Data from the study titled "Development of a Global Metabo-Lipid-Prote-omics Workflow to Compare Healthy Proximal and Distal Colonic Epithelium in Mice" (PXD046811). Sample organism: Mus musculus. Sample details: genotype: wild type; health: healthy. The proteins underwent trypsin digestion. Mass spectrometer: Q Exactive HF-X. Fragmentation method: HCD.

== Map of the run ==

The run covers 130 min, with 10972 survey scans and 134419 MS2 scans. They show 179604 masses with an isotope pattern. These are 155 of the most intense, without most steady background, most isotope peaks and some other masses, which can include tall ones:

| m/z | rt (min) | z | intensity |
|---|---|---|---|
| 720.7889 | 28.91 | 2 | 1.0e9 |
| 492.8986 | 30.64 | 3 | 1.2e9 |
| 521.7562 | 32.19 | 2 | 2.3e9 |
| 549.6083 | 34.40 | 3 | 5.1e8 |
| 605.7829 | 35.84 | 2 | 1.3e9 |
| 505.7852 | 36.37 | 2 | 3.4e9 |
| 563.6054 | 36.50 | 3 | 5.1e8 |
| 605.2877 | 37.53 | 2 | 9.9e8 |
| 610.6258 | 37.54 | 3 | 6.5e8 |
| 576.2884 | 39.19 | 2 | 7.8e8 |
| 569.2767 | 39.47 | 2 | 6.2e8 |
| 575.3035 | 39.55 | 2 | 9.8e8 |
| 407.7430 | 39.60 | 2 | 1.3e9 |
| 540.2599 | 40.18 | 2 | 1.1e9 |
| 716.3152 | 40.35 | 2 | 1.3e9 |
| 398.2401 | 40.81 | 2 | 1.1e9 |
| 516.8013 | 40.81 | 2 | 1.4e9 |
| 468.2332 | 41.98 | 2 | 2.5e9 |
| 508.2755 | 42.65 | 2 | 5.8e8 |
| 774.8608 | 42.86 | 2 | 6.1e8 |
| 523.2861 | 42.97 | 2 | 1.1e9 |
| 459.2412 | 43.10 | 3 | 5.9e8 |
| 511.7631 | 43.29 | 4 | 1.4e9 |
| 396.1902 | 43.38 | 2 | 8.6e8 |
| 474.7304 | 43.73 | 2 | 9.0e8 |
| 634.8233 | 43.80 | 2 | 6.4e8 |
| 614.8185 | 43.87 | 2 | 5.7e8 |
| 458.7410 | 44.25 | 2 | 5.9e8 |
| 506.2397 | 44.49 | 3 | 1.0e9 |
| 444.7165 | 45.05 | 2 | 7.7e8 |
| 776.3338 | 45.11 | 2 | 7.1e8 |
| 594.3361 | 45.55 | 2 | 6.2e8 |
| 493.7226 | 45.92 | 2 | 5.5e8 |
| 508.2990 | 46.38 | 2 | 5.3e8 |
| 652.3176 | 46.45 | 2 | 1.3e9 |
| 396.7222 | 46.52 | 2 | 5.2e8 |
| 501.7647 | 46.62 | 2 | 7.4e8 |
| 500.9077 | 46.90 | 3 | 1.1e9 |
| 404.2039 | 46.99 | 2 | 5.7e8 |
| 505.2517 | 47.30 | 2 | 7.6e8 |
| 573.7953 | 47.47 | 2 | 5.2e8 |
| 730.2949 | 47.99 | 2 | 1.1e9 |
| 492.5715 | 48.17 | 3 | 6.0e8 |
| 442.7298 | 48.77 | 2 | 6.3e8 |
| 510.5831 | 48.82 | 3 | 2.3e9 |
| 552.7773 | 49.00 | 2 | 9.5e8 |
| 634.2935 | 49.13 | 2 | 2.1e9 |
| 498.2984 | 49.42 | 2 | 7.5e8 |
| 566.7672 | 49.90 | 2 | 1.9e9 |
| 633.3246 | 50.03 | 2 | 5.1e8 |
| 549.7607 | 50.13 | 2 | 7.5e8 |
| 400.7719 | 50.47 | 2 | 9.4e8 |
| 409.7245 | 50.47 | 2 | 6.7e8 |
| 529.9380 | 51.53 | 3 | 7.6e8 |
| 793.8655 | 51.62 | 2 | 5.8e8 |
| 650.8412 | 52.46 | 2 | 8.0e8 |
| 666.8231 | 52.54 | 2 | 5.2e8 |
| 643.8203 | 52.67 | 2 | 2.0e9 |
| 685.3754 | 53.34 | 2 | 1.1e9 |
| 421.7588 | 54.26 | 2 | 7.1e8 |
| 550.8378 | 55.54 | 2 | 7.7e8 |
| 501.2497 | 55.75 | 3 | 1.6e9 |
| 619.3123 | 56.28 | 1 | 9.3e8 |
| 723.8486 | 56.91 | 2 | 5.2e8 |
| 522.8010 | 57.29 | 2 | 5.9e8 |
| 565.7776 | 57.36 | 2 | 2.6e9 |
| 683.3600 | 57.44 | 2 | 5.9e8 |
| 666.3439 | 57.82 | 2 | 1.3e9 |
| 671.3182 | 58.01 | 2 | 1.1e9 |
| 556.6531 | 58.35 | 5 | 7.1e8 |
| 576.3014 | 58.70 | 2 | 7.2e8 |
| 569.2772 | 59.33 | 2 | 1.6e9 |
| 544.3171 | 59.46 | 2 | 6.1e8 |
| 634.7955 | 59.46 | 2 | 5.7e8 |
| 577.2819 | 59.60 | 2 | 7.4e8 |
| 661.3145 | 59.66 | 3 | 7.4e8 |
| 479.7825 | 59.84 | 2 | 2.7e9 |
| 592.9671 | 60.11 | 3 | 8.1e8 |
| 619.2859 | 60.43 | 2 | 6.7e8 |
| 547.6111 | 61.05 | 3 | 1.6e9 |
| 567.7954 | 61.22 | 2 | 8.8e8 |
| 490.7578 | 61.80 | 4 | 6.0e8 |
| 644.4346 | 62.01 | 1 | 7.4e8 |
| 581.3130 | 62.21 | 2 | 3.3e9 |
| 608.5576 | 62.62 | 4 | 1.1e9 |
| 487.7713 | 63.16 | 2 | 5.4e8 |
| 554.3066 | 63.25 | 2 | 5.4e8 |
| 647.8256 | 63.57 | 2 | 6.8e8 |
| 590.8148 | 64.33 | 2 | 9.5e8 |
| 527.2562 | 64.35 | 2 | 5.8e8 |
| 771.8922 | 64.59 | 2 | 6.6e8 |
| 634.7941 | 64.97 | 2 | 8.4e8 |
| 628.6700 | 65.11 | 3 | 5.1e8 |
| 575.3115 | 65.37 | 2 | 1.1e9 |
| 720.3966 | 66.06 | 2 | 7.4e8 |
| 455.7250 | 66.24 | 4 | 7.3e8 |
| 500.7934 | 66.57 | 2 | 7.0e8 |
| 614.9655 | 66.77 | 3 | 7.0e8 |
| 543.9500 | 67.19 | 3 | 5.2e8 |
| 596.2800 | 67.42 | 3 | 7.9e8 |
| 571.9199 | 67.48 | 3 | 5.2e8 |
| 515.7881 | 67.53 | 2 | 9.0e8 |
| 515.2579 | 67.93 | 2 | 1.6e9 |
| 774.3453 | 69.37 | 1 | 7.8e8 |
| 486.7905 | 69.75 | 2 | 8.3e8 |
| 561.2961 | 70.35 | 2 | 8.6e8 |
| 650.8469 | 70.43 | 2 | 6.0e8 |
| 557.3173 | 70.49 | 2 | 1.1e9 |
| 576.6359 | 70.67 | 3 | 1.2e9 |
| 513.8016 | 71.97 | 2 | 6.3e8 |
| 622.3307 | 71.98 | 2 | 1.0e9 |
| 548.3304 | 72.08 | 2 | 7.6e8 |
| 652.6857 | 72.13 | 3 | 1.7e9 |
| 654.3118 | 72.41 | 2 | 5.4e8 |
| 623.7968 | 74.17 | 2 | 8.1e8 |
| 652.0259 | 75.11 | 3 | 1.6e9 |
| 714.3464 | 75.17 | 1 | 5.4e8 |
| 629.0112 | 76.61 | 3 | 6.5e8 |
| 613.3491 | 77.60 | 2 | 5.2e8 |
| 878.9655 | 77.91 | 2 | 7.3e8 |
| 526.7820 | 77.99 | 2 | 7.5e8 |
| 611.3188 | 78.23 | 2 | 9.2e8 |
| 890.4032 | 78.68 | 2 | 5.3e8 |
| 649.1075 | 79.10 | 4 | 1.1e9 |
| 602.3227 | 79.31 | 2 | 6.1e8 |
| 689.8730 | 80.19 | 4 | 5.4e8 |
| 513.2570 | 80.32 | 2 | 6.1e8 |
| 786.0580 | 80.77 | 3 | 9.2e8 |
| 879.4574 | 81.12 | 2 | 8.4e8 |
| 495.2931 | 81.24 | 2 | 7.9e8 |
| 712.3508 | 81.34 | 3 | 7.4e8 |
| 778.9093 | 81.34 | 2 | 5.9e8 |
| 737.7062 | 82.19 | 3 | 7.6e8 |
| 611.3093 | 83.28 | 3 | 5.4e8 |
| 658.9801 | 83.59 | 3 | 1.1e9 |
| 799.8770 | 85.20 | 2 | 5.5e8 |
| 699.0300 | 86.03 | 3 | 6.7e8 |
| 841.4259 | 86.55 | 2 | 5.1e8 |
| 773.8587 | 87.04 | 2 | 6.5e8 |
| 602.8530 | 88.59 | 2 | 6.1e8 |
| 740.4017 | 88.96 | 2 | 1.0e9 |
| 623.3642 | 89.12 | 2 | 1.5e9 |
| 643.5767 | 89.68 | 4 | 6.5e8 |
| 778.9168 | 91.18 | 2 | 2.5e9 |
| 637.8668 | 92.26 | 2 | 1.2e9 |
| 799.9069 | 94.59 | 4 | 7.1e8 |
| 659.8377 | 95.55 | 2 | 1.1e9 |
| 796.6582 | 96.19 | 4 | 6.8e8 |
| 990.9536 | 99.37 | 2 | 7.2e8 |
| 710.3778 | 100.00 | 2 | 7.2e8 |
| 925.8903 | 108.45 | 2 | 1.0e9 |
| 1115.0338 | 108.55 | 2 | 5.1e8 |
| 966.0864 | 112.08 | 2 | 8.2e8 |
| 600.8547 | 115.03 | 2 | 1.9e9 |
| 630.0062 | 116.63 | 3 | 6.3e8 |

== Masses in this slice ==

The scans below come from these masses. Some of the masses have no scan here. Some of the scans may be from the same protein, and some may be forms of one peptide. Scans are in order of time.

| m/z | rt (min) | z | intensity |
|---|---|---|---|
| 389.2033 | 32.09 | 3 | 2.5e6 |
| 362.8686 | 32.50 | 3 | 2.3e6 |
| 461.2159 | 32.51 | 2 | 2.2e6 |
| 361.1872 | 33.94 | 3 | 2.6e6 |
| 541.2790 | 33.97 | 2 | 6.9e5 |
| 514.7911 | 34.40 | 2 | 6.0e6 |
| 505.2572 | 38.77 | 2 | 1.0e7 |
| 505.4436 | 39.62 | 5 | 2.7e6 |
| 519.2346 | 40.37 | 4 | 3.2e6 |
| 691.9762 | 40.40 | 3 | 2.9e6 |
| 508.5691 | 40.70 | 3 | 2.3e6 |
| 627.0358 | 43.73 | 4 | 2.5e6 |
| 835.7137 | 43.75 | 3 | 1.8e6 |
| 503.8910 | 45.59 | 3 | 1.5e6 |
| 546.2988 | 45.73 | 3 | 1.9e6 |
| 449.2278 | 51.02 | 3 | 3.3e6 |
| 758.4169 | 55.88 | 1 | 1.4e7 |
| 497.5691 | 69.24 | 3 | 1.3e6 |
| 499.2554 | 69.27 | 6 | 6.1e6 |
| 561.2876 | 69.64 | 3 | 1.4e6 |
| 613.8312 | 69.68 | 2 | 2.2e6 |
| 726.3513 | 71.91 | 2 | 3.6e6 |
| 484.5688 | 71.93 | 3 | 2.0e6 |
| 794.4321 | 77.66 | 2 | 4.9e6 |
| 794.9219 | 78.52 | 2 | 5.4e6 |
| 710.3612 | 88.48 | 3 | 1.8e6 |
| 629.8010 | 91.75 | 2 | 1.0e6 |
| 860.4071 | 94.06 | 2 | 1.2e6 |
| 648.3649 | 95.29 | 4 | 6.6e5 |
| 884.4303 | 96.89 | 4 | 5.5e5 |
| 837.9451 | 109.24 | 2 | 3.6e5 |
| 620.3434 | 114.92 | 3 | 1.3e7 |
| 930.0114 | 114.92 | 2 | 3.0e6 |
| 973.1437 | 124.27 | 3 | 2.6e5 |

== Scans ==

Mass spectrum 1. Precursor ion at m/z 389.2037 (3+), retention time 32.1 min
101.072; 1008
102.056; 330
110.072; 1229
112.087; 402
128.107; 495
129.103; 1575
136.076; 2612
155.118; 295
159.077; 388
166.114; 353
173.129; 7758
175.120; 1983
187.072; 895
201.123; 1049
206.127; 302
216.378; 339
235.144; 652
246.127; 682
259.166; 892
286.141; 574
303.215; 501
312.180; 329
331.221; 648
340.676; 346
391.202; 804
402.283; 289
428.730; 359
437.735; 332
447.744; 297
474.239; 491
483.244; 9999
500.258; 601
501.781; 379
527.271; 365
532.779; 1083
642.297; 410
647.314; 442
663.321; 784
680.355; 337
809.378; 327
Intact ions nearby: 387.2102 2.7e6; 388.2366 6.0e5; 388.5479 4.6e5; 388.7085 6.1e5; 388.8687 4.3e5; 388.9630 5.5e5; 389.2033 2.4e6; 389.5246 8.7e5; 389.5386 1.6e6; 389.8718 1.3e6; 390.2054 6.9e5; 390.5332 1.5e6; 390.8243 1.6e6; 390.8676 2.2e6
Marked peaks: immonium E at 102.06, immonium R-NH3 at 112.09, immonium Y at 136.08, internal-GE-CO at 159.08, y2++ at 166.11, a2 at 173.13, y1 at 175.12, internal-GE at 187.07, b2 at 201.12, internal-VGE at 286.14, y2 at 331.22, y5++ at 340.68, y8-H2O++ at 474.24, y8++ at 483.24, y4-NH3 at 500.26, y9++ at 532.78, y5-NH3 at 663.32, y5 at 680.36
Suggested sequence: TVGEVYGERR (99%)

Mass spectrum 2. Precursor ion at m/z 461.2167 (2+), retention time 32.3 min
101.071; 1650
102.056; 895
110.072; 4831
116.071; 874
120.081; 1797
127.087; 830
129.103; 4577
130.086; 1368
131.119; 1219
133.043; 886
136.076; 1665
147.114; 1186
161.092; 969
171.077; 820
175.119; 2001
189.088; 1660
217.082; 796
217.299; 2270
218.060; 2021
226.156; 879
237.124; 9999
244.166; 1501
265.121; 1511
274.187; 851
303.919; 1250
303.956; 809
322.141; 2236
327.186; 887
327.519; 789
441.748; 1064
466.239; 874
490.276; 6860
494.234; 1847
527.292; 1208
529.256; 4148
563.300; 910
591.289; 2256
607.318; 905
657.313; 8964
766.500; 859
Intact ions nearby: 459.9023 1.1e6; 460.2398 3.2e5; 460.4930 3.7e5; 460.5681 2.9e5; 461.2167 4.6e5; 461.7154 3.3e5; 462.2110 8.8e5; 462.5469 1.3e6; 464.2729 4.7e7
Marked peaks: immonium C(cam) at 133.04, immonium Y at 136.08, y1 at 175.12, a2 at 237.12, b2 at 265.12, b3 at 322.14, y4 at 529.26, y6 at 657.31
Suggested sequence: TYGAPC[+57.0215]PR (98%)

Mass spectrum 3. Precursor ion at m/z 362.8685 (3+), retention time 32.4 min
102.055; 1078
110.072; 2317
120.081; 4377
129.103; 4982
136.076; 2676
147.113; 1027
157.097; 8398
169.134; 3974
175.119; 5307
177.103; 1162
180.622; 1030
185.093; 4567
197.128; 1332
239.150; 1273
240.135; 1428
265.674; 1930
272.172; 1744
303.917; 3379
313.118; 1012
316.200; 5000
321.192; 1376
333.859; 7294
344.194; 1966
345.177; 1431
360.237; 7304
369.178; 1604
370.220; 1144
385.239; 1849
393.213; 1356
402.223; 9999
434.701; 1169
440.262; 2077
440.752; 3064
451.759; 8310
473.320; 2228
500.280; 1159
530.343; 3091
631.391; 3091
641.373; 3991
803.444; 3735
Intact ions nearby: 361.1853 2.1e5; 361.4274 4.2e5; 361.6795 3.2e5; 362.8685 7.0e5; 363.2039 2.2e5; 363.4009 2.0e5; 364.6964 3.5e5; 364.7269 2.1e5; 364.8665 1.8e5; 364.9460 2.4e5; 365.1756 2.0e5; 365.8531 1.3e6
Marked peaks: a2 at 157.10, internal-PV-CO at 169.13, y1 at 175.12, y3++ at 180.62, b2 at 185.09, internal-PV at 197.13, y5++ at 265.67, y6++ at 316.20, y10+++ at 333.86, y3 at 360.24, internal-PVGD at 369.18, y8-H2O++ at 393.21, y8++ at 402.22, y9++ at 451.76, y4 at 473.32, y10++ at 500.28, y5 at 530.34, y6 at 631.39, y8 at 803.44
Suggested sequence: SPVGDTGLGKR (99%)

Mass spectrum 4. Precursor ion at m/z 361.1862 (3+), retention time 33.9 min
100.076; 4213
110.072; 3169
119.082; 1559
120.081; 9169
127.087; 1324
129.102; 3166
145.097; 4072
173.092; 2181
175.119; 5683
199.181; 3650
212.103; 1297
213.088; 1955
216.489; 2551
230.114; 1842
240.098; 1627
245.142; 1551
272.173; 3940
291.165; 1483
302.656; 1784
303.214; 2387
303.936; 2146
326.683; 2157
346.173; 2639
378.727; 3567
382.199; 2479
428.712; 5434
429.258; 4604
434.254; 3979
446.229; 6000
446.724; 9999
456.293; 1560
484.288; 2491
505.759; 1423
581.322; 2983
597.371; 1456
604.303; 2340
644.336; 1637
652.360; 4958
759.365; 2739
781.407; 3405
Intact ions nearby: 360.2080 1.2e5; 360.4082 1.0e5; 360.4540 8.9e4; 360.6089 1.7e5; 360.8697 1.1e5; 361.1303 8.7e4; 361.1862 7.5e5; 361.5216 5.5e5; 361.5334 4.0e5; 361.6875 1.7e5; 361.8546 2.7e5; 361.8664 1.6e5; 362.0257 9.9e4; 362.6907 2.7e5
Marked peaks: immonium F at 120.08, a2 at 145.10, b2 at 173.09, y1 at 175.12, internal-TQ-H2O at 212.10, internal-TQ at 230.11, y4++ at 291.17, y2 at 303.21, y5++ at 326.68, y6-H2O++ at 382.20, y3 at 434.25, y7-H2O++ at 446.23, y7-NH3++ at 446.72, y8++ at 505.76, y4 at 581.32, y5 at 652.36, y6 at 781.41
Suggested sequence: ATQEAFMKR (99%)

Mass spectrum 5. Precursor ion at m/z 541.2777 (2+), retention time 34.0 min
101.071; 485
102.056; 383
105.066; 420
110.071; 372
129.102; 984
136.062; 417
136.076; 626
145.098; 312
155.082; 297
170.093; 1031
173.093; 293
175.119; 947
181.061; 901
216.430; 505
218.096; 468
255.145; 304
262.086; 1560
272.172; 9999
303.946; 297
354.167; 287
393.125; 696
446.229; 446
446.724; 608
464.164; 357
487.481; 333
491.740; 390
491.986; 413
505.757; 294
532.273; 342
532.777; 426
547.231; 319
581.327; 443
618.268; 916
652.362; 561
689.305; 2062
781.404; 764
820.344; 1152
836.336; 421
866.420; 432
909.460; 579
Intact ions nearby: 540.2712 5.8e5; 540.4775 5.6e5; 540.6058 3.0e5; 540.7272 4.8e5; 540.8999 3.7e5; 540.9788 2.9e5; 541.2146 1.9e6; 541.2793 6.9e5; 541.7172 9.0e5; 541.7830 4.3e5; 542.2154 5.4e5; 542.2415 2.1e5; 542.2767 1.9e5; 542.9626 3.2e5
The same neutral mass as scan 4, at another charge and at about the same time. Recurring here: scan 4's b2, y1, y4, y5, y6 and y8++.
Marked peaks: immonium Q at 101.07, immonium E at 102.06, a2 at 145.10, b2-H2O at 155.08, b2 at 173.09, y1 at 175.12, y7-H2O++ at 446.23, y7-NH3++ at 446.72, y8++ at 505.76, prec-H2O++ at 532.27, prec-H2O++ iso1 at 532.78, y4 at 581.33, y5 at 652.36, y6 at 781.40, y7 at 909.46
Suggested sequence: ATQEAFMKR (99%)
Probable second peptide in the scan: NM[+15.9949]MAAC[+57.0215]DPR, 2+, precursor 541.22. Ions: b2 at 262.09, y2 at 272.17, b3 at 393.13, b4 at 464.16, y4 at 547.23, y5 at 618.27, y6 at 689.31, y7 at 820.34

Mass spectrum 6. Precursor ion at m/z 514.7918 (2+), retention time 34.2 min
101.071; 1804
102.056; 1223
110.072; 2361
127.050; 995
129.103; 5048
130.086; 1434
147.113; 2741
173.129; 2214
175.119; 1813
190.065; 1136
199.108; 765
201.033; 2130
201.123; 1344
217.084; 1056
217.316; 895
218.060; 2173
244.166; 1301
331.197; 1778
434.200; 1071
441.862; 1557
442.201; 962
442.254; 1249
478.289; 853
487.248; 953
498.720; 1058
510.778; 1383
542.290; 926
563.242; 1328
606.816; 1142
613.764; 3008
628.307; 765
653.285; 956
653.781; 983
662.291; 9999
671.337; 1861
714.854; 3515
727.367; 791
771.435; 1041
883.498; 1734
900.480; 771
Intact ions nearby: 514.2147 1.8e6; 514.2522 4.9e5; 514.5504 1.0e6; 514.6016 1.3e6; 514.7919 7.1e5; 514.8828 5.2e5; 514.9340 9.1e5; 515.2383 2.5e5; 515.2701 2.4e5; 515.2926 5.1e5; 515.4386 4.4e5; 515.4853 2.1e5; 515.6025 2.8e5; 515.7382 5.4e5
Marked peaks: immonium E at 102.06, y1 at 175.12, y7 at 771.44, y8 at 900.48
Suggested sequence: KEILASPDR (90%)

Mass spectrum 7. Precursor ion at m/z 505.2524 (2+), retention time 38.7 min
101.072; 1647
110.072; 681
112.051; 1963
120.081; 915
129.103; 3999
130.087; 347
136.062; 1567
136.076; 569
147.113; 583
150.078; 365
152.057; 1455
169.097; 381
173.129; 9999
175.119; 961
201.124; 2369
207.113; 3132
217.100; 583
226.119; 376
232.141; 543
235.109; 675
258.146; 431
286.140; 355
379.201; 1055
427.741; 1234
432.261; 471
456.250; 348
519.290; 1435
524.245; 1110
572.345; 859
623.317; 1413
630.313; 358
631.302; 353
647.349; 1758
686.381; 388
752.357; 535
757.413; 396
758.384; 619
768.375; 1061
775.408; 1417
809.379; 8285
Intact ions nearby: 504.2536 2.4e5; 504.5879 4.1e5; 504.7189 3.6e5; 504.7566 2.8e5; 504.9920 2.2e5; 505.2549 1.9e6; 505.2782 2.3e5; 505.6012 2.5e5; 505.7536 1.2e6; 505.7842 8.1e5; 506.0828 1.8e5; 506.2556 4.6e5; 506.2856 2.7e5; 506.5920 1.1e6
Relative to scan 1, the neutral mass is about 156.10 Da lighter. Recurring here: that scan's b2 and y1. Shifted by that mass: scan 1's y5 to 524.25 (y4 here).
Marked peaks: immonium Y at 136.08, a2 at 173.13, y1 at 175.12, b2 at 201.12, b3 at 258.15, internal-VGE at 286.14, y4 at 524.25, y5 at 623.32, b6-H2O at 631.30, y6 at 752.36, y7 at 809.38
Suggested sequence: TVGEVYGER (99%)

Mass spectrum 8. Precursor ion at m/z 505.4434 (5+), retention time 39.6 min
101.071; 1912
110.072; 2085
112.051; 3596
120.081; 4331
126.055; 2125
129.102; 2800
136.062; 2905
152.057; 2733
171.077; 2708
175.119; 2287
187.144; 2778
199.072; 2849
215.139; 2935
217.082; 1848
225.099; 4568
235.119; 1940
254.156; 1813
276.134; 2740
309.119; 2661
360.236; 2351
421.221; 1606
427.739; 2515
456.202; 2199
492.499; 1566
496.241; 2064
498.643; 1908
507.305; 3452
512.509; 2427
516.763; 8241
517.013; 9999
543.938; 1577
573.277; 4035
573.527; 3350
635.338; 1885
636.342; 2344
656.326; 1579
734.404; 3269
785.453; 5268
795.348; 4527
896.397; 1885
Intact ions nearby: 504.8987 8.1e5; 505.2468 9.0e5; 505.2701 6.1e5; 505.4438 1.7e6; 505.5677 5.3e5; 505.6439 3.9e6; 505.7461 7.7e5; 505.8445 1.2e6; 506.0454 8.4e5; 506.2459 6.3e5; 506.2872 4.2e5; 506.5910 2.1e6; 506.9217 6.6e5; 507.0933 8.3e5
Marked peaks: immonium Q at 101.07, immonium H at 110.07, immonium F at 120.08, y1 at 175.12, b2-H2O at 199.07, b2 at 217.08, y4++ at 254.16, y3 at 360.24, y4 at 507.31, y13+++ at 543.94, y5 at 636.34, y16+++ at 656.33
Suggested sequence: ESQDPHSIHDKELQDQEFGKR (90%)

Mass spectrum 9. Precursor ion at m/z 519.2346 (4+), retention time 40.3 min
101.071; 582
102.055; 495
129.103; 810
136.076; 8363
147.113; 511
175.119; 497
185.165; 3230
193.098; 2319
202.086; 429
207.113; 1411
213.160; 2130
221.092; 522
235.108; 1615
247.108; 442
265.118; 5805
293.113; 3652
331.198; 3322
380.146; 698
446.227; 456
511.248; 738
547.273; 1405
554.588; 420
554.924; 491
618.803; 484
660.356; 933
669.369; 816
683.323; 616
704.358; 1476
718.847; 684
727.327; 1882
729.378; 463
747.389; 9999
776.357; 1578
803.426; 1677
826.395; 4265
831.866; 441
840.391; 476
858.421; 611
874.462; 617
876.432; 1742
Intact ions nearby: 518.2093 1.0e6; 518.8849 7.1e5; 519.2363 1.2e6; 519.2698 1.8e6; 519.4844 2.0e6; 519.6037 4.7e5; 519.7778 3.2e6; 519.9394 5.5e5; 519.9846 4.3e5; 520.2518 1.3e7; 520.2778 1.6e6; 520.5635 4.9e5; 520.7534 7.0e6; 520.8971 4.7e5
Marked peaks: immonium Q at 101.07, immonium E at 102.06, immonium Y at 136.08, y1 at 175.12, a2 at 193.10, b2 at 221.09, y9++ at 618.80, y10++ at 683.32, y11++ at 718.85, y12++ at 776.36, y13-NH3++ at 831.87, y13++ at 840.39
Suggested sequence: GYSSQDAEEQDREFEKR (90%)

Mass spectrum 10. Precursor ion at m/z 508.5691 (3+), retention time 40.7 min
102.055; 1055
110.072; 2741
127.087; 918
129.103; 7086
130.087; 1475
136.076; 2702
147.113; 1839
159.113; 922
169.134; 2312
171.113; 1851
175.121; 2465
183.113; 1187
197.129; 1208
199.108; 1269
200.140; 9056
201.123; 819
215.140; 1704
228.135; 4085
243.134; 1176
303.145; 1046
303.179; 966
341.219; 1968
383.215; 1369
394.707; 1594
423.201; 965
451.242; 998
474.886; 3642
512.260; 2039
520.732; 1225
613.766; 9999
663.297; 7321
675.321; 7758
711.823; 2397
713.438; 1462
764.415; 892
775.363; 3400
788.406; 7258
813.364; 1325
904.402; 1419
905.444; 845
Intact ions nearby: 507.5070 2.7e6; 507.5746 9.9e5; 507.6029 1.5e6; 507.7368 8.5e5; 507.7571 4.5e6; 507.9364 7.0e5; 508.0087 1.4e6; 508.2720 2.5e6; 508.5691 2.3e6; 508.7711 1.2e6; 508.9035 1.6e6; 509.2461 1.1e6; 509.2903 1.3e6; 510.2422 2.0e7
Marked peaks: immonium E at 102.06, a2 at 171.11, y1 at 175.12, b2 at 199.11, y12+++ at 474.89, y8++ at 520.73, y10++ at 613.77, y11++ at 663.30, y12++ at 711.82
Suggested sequence: TPVGEDRFC[+57.0215]EASR (90%)

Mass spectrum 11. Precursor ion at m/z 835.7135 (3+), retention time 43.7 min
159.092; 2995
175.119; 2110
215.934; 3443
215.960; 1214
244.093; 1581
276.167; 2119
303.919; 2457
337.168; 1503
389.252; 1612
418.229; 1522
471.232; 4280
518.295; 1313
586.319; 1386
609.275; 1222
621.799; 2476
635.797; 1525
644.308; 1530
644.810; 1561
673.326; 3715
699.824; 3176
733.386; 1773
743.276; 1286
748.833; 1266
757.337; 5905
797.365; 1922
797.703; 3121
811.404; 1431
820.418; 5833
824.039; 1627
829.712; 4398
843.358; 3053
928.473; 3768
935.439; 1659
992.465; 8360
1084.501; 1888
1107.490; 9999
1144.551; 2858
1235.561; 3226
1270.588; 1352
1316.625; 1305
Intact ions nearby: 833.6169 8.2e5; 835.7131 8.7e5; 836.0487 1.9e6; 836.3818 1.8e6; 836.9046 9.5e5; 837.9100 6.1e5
Marked peaks: immonium W at 159.09, y1 at 175.12, b3 at 244.09, y2 at 276.17, y3 at 389.25, b5 at 471.23, y4 at 518.30, y11-H2O++ at 609.28, b12++ at 635.80, b13++ at 699.82, y6 at 733.39, b14-NH3++ at 748.83, b14++ at 757.34, b8 at 811.40, y7 at 820.42, prec-H2O+++ at 829.71, b16++ at 843.36, y8 at 935.44, y9 at 992.47, b11 at 1084.50, y10 at 1107.49, y11 at 1235.56, b12 at 1270.59
Suggested sequence: DGAARPKDEGSWQDGDSSQEITR (99%)

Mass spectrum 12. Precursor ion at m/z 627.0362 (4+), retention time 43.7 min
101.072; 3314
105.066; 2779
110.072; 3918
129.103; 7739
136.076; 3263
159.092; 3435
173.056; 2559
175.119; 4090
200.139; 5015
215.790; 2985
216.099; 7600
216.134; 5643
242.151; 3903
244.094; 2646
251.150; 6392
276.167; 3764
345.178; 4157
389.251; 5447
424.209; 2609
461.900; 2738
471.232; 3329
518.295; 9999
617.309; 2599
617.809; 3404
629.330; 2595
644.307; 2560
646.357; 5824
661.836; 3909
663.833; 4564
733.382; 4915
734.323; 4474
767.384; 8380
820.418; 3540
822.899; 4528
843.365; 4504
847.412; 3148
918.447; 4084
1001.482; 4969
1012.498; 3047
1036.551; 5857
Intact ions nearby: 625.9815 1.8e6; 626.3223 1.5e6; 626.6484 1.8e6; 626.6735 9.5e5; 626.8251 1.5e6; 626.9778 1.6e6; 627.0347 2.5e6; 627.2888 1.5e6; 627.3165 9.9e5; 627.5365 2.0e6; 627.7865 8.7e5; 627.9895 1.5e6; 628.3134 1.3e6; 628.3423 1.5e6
The same neutral mass as scan 11, in a different charge state and at about the same time. The peaks in common include that scan's b5, b16++, y1, y2, y3, y4, y6 and y7.
Marked peaks: immonium Q at 101.07, immonium W at 159.09, b2 at 173.06, y1 at 175.12, a3 at 216.10, b3 at 244.09, y2 at 276.17, y3 at 389.25, b5 at 471.23, y4 at 518.30, y5-NH3 at 629.33, y5 at 646.36, y6 at 733.38, y7 at 820.42, b16++ at 843.37
Suggested sequence: DGAARPKDEGSWQDGDSSQEITR (90%)
Probable second peptide in the scan: SKEPNPGHLAIAQC[+57.0215]EAR, 3+, precursor 626.65. Ions: b2 at 216.13, b3 at 345.18, y6 at 734.32, b8 at 847.41, y8 at 918.45

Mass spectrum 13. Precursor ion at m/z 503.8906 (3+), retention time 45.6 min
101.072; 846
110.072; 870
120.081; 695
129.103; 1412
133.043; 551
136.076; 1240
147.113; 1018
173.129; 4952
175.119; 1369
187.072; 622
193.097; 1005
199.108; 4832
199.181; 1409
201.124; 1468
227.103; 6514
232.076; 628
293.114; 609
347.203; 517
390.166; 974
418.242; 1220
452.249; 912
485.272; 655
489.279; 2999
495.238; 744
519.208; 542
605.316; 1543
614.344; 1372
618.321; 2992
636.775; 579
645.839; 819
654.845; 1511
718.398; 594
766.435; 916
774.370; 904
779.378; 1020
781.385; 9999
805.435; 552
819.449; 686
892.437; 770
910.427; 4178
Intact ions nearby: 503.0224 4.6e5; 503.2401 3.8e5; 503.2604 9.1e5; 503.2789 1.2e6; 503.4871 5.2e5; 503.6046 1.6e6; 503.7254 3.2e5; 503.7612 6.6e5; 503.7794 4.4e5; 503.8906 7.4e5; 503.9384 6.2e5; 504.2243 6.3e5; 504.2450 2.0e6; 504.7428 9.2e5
Marked peaks: y1-H2O at 129.10, immonium C(cam) at 133.04, immonium Y at 136.08, y1 at 147.11
Suggested sequence: TYGAPC[+57.0215]PREEDSK (40%)

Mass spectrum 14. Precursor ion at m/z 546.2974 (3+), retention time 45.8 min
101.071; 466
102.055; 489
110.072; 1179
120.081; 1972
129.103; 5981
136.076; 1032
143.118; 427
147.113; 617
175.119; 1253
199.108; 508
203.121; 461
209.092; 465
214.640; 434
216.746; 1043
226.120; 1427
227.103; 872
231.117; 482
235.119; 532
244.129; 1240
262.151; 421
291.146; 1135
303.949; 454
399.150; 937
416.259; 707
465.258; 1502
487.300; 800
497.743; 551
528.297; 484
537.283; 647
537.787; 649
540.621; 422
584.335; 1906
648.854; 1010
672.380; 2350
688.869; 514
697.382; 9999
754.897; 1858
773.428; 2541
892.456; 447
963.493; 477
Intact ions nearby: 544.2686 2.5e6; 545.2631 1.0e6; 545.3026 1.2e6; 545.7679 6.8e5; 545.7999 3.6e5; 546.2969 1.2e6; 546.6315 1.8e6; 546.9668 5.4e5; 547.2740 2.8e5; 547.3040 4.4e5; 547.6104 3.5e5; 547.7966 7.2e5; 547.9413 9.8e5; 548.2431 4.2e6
Marked peaks: immonium Q at 101.07, immonium E at 102.06, y1 at 175.12, y3++ at 214.64, b2-H2O at 226.12, b2-NH3 at 227.10, b2 at 244.13, internal-DPEG at 399.15, y12+++ at 465.26, prec-NH3+++ at 540.62, y10++ at 584.34, y11++ at 648.85, y12-NH3++ at 688.87, y12++ at 697.38, y13++ at 754.90
Suggested sequence: KDPEGAQILQERPR (90%)

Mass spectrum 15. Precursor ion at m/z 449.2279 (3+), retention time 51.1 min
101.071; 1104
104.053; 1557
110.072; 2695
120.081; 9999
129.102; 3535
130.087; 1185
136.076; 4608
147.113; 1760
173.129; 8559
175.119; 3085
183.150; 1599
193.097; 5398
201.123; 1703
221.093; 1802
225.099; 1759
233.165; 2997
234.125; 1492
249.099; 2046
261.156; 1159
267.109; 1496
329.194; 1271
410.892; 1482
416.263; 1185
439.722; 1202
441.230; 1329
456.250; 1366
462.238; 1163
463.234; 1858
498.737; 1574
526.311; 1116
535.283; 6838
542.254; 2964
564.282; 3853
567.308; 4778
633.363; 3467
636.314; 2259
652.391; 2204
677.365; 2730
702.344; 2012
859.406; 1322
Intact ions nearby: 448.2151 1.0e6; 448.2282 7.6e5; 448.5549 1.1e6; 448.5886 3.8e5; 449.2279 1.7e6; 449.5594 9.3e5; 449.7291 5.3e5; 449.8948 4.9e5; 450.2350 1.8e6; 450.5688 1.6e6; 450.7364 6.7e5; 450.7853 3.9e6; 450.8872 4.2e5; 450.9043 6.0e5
Marked peaks: immonium Q at 101.07, immonium M at 104.05, immonium H at 110.07, y1-H2O at 129.10, y1-NH3 at 130.09, immonium Y at 136.08, y1 at 147.11, y2 at 261.16, y6 at 702.34
Suggested sequence: VYMHLPQTDNK (60%)

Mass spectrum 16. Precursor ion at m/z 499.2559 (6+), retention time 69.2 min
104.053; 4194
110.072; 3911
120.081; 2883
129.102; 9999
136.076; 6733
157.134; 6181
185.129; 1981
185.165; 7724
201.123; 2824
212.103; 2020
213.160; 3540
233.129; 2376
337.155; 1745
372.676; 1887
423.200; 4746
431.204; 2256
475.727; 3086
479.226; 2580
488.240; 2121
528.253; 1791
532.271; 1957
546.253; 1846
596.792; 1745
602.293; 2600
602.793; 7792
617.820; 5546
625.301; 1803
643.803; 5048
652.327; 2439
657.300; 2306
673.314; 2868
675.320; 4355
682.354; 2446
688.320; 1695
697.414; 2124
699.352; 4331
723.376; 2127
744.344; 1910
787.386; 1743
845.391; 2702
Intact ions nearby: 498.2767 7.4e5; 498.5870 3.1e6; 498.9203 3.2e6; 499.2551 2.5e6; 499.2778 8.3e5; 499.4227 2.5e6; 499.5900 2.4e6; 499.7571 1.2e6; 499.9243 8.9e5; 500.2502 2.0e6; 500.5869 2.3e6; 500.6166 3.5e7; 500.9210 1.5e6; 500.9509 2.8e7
Marked peaks: immonium M at 104.05, immonium H at 110.07, y1-H2O at 129.10, immonium Y at 136.08, a2 at 157.13, b2 at 185.13, internal-VT at 201.12, internal-PN at 212.10, y6++ at 337.16, y7++ at 372.68, y8++ at 423.20, b8++ at 475.73, y4 at 479.23, b9++ at 532.27, b10++ at 596.79, b11++ at 625.30, y12++ at 643.80, y6 at 673.31, b6 at 688.32, y7 at 744.34, b7 at 787.39, y8 at 845.39
Suggested sequence: ALNDHHVYLEGTLLKPNMVTAGHAC[+57.0215]TK (90%)

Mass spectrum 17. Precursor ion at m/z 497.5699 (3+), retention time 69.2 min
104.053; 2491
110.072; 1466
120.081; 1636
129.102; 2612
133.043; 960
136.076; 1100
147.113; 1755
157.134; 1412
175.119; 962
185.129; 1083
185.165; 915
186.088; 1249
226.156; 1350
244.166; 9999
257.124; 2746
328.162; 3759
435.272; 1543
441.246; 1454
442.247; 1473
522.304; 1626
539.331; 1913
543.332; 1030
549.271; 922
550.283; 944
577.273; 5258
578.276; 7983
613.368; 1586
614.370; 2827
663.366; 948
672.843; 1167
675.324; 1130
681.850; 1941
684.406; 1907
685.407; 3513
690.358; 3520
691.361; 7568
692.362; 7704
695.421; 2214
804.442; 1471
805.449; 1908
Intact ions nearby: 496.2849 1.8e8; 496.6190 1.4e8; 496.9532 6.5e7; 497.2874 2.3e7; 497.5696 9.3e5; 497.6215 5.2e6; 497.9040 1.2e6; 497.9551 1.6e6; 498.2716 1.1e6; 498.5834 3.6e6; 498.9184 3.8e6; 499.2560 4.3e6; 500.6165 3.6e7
Marked peaks: immonium M at 104.05, immonium H at 110.07, immonium C(cam) at 133.04, y1 at 175.12, b4 at 435.27
Suggested sequence: HLALLC[+57.0215]DTMTC[+57.0215]R (60%)

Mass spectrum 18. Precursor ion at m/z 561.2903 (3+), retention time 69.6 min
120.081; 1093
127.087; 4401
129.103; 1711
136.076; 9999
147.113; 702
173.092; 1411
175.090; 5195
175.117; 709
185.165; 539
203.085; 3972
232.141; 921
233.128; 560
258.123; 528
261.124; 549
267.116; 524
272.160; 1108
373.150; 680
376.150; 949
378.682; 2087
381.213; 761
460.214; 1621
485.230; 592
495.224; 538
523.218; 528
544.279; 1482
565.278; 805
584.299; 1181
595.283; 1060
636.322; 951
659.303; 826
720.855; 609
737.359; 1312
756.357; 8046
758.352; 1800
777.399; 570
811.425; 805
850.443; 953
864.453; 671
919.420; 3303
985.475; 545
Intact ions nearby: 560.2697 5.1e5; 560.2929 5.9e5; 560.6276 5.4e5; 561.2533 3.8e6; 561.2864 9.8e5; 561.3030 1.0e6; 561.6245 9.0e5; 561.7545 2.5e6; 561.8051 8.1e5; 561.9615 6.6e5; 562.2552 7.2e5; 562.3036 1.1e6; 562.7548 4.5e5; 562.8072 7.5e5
Marked peaks: immonium Y at 136.08, y1 at 175.12, b4 at 485.23, b5 at 584.30, y4 at 595.28, y5 at 758.35, b7 at 811.43, y7 at 985.48
Suggested sequence: RAPC[+57.0215]VLNIYYEQR (99%)
Probable second peptide in the scan: AMYPDYFSK, 2+, precursor 561.25. Ions: y1 at 147.11, b2 at 203.09, y3 at 381.21, y4 at 544.28, y5 at 659.30, y6 at 756.36, y7 at 919.42

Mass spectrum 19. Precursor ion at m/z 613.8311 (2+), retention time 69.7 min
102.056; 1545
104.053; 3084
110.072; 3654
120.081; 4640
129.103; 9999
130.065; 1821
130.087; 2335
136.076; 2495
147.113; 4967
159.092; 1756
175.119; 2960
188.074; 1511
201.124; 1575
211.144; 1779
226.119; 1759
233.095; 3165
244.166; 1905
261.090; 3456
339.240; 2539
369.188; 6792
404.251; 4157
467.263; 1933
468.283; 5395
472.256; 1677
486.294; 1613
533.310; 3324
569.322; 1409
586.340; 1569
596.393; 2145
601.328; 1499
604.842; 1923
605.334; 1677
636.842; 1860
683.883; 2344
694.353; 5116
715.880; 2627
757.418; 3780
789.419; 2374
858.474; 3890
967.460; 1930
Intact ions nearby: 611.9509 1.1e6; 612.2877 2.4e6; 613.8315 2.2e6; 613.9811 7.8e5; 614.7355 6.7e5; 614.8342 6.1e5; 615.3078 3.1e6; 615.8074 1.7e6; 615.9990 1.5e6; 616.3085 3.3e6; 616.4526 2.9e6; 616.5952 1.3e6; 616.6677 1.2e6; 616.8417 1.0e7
Marked peaks: y1-H2O at 129.10, y1-NH3 at 130.09, y1 at 147.11, immonium W at 159.09, b3 at 369.19, y4 at 533.31, b6 at 694.35, y7 at 858.47, b8 at 967.46
Suggested sequence: RPDPIDWSLK (90%)

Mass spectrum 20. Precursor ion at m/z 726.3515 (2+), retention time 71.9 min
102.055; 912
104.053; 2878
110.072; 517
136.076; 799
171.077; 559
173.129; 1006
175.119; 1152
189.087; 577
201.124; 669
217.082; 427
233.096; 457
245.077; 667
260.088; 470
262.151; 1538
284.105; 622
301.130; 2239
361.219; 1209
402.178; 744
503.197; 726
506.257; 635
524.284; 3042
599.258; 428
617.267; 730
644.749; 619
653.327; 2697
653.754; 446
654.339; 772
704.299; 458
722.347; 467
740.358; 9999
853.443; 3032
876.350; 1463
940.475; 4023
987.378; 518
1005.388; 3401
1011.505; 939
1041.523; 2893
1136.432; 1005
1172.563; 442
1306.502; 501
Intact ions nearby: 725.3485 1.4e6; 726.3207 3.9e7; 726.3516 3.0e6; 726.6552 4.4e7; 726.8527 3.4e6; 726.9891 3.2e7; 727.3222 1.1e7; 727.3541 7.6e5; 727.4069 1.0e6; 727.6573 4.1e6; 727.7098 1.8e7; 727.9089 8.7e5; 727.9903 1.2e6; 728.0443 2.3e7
Marked peaks: immonium E at 102.06, y1 at 175.12
Suggested sequence: DASLQDWEFGKR (60%)

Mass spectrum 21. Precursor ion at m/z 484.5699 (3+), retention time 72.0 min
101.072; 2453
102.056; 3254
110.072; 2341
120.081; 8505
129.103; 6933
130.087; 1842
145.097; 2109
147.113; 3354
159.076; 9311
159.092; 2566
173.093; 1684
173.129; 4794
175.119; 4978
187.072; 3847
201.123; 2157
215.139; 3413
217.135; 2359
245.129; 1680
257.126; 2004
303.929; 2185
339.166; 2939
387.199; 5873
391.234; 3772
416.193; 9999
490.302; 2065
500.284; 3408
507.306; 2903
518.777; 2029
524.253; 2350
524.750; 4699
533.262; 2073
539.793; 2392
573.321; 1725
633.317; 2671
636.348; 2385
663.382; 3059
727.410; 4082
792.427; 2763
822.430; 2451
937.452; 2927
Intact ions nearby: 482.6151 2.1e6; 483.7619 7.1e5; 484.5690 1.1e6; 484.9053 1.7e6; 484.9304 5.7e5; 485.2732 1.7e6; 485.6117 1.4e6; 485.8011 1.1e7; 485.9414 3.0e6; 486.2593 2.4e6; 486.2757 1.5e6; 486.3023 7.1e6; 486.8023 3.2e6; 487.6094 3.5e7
Marked peaks: immonium Q at 101.07, immonium E at 102.06, immonium F at 120.08, a2 at 159.08, immonium W at 159.09, y1 at 175.12, b2 at 187.07, y4 at 507.31, y8-H2O++ at 524.25, y8-NH3++ at 524.75, y8++ at 533.26, y10++ at 633.32, y5 at 636.35, y6 at 822.43, y7 at 937.45
Suggested sequence: DASLQDWEFGKR (99%)

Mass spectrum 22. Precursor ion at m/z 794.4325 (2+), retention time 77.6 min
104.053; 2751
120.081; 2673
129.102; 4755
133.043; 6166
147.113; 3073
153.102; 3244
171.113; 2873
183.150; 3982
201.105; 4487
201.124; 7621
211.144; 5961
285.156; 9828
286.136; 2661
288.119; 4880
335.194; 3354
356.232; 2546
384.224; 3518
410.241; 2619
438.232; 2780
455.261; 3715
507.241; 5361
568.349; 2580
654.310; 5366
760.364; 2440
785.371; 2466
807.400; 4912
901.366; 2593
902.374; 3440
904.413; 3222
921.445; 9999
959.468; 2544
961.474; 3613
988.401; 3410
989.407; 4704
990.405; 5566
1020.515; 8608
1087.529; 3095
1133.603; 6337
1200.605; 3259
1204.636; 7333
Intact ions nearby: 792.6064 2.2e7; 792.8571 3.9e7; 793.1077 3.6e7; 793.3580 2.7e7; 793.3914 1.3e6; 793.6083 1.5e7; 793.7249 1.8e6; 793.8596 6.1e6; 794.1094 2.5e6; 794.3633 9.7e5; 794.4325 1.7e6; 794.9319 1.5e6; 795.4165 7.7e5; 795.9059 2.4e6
Marked peaks: immonium M at 104.05, y1-H2O at 129.10, y1 at 147.11, b2-H2O at 153.10, b2 at 171.11, b3 at 285.16, a4 at 356.23, b4 at 384.22, b5-NH3 at 438.23, b5 at 455.26, b6 at 568.35, y8 at 807.40, y9-NH3 at 904.41, y9 at 921.45, y10 at 1020.52, y11 at 1133.60, y12 at 1204.64
Suggested sequence: GLNVALVNGSTGQVMK (99%)

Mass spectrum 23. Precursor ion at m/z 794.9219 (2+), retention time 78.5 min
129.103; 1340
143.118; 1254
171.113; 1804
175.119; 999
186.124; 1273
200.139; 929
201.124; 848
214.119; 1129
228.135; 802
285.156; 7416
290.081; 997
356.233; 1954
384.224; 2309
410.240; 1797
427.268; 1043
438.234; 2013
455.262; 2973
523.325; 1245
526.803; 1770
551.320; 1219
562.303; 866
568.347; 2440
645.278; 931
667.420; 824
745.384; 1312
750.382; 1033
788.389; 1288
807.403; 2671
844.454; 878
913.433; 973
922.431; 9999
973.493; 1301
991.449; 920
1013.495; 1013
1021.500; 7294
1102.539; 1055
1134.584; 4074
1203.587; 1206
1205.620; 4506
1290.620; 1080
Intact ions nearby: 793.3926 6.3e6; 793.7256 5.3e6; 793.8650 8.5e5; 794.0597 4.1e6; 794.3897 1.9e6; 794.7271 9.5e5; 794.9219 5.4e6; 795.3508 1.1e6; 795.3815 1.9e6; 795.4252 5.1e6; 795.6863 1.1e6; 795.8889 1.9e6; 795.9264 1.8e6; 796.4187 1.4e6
Against scan 22, the neutral mass is about 0.98 Da heavier. The peaks in common include scan 22's b2, b3, b4, b5, b6 and y8. Moved by the same mass: that scan's y9 to 922.43, y10 to 1021.50, y11 to 1134.58, y12 to 1205.62.
Marked peaks: y1-H2O at 129.10, a2 at 143.12, b2 at 171.11, internal-NV-CO at 186.12, internal-LN-CO at 200.14, internal-NV at 214.12, internal-LN at 228.14, b3 at 285.16, b4 at 384.22, a5 at 427.27, b5-NH3 at 438.23, b5 at 455.26, b6-NH3 at 551.32, y5 at 562.30, b6 at 568.35, b7 at 667.42, y7 at 750.38, y8 at 807.40, y9 at 922.43, y10 at 1021.50, y11 at 1134.58, y12 at 1205.62
Suggested sequence: GLNVALVN[+0.9840]GSTGQVMK (99%)

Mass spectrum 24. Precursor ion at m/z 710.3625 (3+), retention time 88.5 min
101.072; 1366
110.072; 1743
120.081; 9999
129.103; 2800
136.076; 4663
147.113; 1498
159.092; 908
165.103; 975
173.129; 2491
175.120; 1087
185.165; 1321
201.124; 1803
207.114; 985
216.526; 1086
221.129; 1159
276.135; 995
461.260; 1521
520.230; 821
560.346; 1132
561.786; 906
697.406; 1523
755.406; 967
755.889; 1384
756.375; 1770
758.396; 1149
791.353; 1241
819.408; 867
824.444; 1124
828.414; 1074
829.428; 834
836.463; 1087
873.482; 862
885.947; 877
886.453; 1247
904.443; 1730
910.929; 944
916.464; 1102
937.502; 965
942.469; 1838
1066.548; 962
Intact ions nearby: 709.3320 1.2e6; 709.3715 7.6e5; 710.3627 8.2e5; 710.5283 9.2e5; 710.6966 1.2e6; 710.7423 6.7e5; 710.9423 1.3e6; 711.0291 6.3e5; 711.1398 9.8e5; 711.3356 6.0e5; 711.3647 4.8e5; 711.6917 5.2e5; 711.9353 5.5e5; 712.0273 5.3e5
Marked peaks: immonium Q at 101.07, immonium F at 120.08, y1-H2O at 129.10, immonium Y at 136.08, y1 at 147.11, a2 at 207.11, y5 at 560.35, b7 at 758.40, b8 at 829.43, b9 at 916.46, y8 at 937.50, y9 at 1066.55
Suggested sequence: SFRPAAQASFEDYVVNISK (90%)

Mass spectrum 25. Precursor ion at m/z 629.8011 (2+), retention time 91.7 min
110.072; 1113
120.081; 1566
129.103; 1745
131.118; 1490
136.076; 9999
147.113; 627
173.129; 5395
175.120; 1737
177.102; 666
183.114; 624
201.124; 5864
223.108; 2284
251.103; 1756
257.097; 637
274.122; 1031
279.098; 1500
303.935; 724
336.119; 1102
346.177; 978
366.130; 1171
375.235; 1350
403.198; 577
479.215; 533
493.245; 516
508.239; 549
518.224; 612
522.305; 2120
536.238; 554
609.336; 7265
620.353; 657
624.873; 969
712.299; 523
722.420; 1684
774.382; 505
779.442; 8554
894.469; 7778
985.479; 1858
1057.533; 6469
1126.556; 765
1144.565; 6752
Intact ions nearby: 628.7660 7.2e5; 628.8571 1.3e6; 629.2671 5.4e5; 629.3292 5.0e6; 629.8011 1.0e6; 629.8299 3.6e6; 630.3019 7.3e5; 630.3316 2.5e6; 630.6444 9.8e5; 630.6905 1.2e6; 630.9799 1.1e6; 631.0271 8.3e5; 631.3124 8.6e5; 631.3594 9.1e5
Marked peaks: immonium F at 120.08, y1-H2O at 129.10, y1 at 147.11, b2 at 274.12, y8++ at 493.25, y6 at 774.38, y8 at 985.48
Suggested sequence: IC[+57.0215]PNN[+0.9840]FFAFK (45%)

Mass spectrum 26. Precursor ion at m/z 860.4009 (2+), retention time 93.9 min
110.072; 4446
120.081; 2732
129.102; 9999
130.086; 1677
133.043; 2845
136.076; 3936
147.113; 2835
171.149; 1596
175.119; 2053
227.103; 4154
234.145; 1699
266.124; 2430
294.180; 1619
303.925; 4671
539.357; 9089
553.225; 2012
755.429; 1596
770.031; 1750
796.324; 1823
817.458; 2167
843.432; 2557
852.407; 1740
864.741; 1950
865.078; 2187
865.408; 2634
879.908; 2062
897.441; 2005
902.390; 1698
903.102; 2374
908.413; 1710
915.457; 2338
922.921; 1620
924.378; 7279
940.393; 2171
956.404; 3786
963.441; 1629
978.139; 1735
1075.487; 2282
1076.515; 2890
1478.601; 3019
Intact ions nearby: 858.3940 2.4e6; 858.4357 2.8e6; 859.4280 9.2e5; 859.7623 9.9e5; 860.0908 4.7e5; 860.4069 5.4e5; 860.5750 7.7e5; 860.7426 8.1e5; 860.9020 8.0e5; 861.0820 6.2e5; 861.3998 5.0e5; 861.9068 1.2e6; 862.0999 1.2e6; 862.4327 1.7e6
Marked peaks: immonium F at 120.08, immonium C(cam) at 133.04, y1 at 175.12, y4 at 553.23, y12 at 1478.60
Suggested sequence: KISDFLNSFDMSC[+57.0215]R (60%)

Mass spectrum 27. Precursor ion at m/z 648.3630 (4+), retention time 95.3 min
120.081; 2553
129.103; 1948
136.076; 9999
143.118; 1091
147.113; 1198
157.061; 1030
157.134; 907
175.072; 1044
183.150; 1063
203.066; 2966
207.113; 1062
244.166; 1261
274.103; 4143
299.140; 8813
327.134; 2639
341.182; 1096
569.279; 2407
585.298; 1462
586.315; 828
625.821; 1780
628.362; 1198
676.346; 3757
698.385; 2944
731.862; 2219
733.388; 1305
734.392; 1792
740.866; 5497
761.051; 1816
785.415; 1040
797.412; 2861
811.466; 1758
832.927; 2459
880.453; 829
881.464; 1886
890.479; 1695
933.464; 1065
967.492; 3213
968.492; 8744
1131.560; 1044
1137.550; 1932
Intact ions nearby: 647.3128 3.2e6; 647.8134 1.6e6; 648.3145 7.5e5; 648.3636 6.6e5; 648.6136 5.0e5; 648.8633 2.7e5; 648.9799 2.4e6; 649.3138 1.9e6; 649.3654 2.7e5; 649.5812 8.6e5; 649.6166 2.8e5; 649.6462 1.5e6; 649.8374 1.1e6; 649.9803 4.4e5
Marked peaks: y1-H2O at 129.10, y1 at 147.11, b6-NH3++ at 341.18, b5 at 585.30, b6 at 698.39, y14++ at 785.42, b7 at 811.47, y16++ at 890.48
Suggested sequence: RDEALILPINSSLSVTLHQDQLK (60%)
Probable second peptide in the scan: YYSFFDLNPK, 2+, precursor 647.31. Ions: y2 at 244.17, b2 at 327.13, y5 at 586.32, y6 at 733.39, y7 at 880.45, y8 at 967.49

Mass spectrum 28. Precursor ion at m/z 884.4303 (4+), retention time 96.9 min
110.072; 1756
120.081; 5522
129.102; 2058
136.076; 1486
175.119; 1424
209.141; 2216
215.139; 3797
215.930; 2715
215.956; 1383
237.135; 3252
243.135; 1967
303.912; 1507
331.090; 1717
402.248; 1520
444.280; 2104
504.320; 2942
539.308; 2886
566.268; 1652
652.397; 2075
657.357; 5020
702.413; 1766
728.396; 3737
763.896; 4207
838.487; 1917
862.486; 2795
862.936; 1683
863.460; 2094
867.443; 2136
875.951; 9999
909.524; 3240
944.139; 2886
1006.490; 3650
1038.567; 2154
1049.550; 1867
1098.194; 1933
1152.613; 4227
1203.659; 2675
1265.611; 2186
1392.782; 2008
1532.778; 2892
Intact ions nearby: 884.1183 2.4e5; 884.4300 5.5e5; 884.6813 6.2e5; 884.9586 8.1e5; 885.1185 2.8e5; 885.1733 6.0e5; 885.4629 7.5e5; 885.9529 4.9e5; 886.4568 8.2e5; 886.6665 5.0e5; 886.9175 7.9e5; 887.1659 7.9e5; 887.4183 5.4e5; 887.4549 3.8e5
Marked peaks: none made
Suggested sequence: none found

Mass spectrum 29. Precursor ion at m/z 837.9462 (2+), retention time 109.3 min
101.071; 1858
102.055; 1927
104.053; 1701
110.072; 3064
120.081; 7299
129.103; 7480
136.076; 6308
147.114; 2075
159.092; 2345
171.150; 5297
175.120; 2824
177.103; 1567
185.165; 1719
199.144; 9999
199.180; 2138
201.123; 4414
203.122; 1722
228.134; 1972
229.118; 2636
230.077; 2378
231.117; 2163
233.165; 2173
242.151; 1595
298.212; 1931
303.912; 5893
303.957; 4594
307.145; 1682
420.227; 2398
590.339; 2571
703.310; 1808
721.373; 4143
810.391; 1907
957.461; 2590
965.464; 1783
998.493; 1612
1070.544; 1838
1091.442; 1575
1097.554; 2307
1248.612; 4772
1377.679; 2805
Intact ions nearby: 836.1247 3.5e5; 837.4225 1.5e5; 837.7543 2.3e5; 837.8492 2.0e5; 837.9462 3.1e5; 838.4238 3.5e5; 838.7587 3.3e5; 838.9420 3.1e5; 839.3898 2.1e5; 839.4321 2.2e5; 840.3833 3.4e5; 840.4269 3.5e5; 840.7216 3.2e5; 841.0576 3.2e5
Marked peaks: immonium E at 102.06, immonium M at 104.05, y1-H2O at 129.10, y1 at 147.11, a2 at 171.15, b2 at 199.14, b3 at 298.21, y2 at 307.15, y3 at 420.23, y5 at 590.34, y6 at 721.37, y12 at 1377.68
Suggested sequence: VVVEN[+0.9840]GELIMGILC[+57.0215]K (95%)

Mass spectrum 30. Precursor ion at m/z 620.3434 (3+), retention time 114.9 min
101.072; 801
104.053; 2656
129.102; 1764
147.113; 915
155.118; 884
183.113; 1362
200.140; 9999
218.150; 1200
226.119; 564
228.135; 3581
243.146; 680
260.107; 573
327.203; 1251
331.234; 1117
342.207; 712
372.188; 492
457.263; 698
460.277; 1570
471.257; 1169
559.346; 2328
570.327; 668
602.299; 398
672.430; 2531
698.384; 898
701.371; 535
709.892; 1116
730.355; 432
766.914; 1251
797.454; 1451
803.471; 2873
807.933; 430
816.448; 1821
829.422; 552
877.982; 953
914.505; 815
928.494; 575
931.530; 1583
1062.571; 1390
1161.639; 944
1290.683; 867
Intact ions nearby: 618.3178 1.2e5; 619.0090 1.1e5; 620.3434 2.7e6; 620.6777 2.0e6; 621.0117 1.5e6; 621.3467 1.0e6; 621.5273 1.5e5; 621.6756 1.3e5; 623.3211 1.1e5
Marked peaks: immonium Q at 101.07, immonium M at 104.05, y1-H2O at 129.10, y1 at 147.11, a2 at 200.14, y2 at 218.15, b2 at 228.14, internal-NK at 243.15, internal-MQ at 260.11, b3 at 327.20, y3 at 331.23, internal-NKE at 372.19, y8-H2O++ at 457.26, y4 at 460.28, internal-VNKE at 471.26, y5 at 559.35, y6 at 672.43, b6 at 698.38, y12++ at 709.89, y13++ at 766.91, b7 at 797.45, y7 at 803.47, y14-NH3++ at 807.93, y14++ at 816.45, y8-NH3 at 914.51, b8 at 928.49, y8 at 931.53, y9 at 1062.57, y10 at 1161.64, y11 at 1290.68
Suggested sequence: NLVNKEVMQMLVELAK (99%)

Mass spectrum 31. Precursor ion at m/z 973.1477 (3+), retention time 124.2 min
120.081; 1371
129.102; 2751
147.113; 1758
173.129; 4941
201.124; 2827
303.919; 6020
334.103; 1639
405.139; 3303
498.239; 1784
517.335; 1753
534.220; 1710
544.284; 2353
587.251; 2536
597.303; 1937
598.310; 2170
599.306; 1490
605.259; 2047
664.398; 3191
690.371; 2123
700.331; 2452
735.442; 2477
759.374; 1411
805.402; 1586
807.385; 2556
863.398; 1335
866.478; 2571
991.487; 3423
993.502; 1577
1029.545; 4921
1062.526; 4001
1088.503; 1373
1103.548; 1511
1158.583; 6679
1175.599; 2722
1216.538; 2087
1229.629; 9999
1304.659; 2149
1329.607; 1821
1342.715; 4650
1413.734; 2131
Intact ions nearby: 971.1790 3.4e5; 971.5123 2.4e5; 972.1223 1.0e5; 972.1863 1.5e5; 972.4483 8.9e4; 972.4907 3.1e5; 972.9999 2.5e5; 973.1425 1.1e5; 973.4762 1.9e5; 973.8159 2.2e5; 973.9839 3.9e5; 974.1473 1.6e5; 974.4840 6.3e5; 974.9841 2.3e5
Marked peaks: y1-H2O at 129.10, y1 at 147.11, y2-NH3 at 201.12, y7 at 805.40, b14++ at 807.39, b15-NH3++ at 863.40, y8 at 991.49, y9 at 1062.53, y10-NH3 at 1158.58, y10 at 1175.60, b10 at 1216.54, y11 at 1304.66, b11 at 1329.61
Suggested sequence: KSLQENEEEEIGNLELAWDMLDLAK (90%)

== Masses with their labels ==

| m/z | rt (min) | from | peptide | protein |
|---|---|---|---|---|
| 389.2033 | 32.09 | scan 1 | TVGEVYGERR | Slc44a4 |
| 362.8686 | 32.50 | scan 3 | SPVGDTGLGKR | Tnks1bp1 |
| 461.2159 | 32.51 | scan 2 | TYGAPC[+57.0215]PR | Tnks1bp1 |
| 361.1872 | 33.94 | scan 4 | ATQEAFMKR | Aldob |
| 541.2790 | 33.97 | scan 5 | ATQEAFMKR | Aldob |
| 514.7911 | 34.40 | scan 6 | KEILASPDR | Tnks1bp1 |
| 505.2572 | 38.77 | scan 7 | TVGEVYGER | Slc44a4 |
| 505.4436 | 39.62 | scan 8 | ESQDPHSIHDKELQDQEFGKR | Tnks1bp1 |
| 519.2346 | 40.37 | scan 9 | GYSSQDAEEQDREFEKR | Tnks1bp1 |
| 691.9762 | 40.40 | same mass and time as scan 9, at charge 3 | GYSSQDAEEQDREFEKR | Tnks1bp1 |
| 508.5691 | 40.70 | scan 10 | TPVGEDRFC[+57.0215]EASR | Tnks1bp1 |
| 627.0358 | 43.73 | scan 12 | DGAARPKDEGSWQDGDSSQEITR | Tnks1bp1 |
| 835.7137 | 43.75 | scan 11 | DGAARPKDEGSWQDGDSSQEITR | Tnks1bp1 |
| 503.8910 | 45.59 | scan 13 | TYGAPC[+57.0215]PREEDSK (only a guess) | Tnks1bp1, if the peptide is right |
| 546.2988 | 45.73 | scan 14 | KDPEGAQILQERPR | Coq4 |
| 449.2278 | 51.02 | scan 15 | VYMHLPQTDNK (uncertain) | Polr2a, if the peptide is right |
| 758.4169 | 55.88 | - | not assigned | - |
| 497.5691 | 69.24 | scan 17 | HLALLC[+57.0215]DTMTC[+57.0215]R (uncertain) | Polr2a, if the peptide is right |
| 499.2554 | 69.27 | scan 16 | ALNDHHVYLEGTLLKPNMVTAGHAC[+57.0215]TK | Aldob |
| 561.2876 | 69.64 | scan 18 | RAPC[+57.0215]VLNIYYEQR | Coq4 |
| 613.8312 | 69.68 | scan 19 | RPDPIDWSLK | Gatm |
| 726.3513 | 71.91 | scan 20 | DASLQDWEFGKR (uncertain) | Tnks1bp1, if the peptide is right |
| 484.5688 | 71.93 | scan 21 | DASLQDWEFGKR | Tnks1bp1 |
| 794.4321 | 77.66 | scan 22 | GLNVALVNGSTGQVMK | Fam3d |
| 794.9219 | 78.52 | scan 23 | GLNVALVN[+0.9840]GSTGQVMK | Fam3d |
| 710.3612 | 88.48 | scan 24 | SFRPAAQASFEDYVVNISK | Trim36 |
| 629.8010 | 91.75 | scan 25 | IC[+57.0215]PNN[+0.9840]FFAFK (only a guess) | Fam3d, if the peptide is right |
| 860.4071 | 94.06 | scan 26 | KISDFLNSFDMSC[+57.0215]R (uncertain) | Brk1, if the peptide is right |
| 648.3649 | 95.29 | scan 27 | RDEALILPINSSLSVTLHQDQLK (uncertain) | Mvd, if the peptide is right |
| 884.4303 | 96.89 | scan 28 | not assigned | - |
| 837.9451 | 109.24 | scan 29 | VVVEN[+0.9840]GELIMGILC[+57.0215]K | Polr2a |
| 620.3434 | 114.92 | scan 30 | NLVNKEVMQMLVELAK | Gpi |
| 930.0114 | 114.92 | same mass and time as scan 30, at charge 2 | NLVNKEVMQMLVELAK | Gpi |
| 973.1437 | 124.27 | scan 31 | KSLQENEEEEIGNLELAWDMLDLAK | Nasp |

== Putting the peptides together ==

- Scans 1 and 7: 2 peptides of Choline transporter-like protein 4 (Slc44a4, Q91VA1). These scans cover residues 133-142 of its 707 residues.
- Scans 2, 3, 6, 8, 9, 10, 11, 12 and 21: 8 peptides of 182 kDa tankyrase-1-binding protein (Tnks1bp1, P58871). These scans cover residues 173-181, 201-208, 763-773, 844-864, 874-885, 909-925, 995-1007 and 1030-1052 of its 1720 residues. Scans 13 and 20 may belong here too.
- Scans 4, 5 and 16: 2 peptides of Fructose-bisphosphate aldolase B (Aldob, Q91Y97). These scans cover residues 216-242 and 323-331 of its 364 residues.
- Scans 14 and 18: 2 peptides of Ubiquinone biosynthesis protein COQ4 homolog, mitochondrial (Coq4, Q8BGB8). These scans cover residues 92-105 and 229-241 of its 266 residues.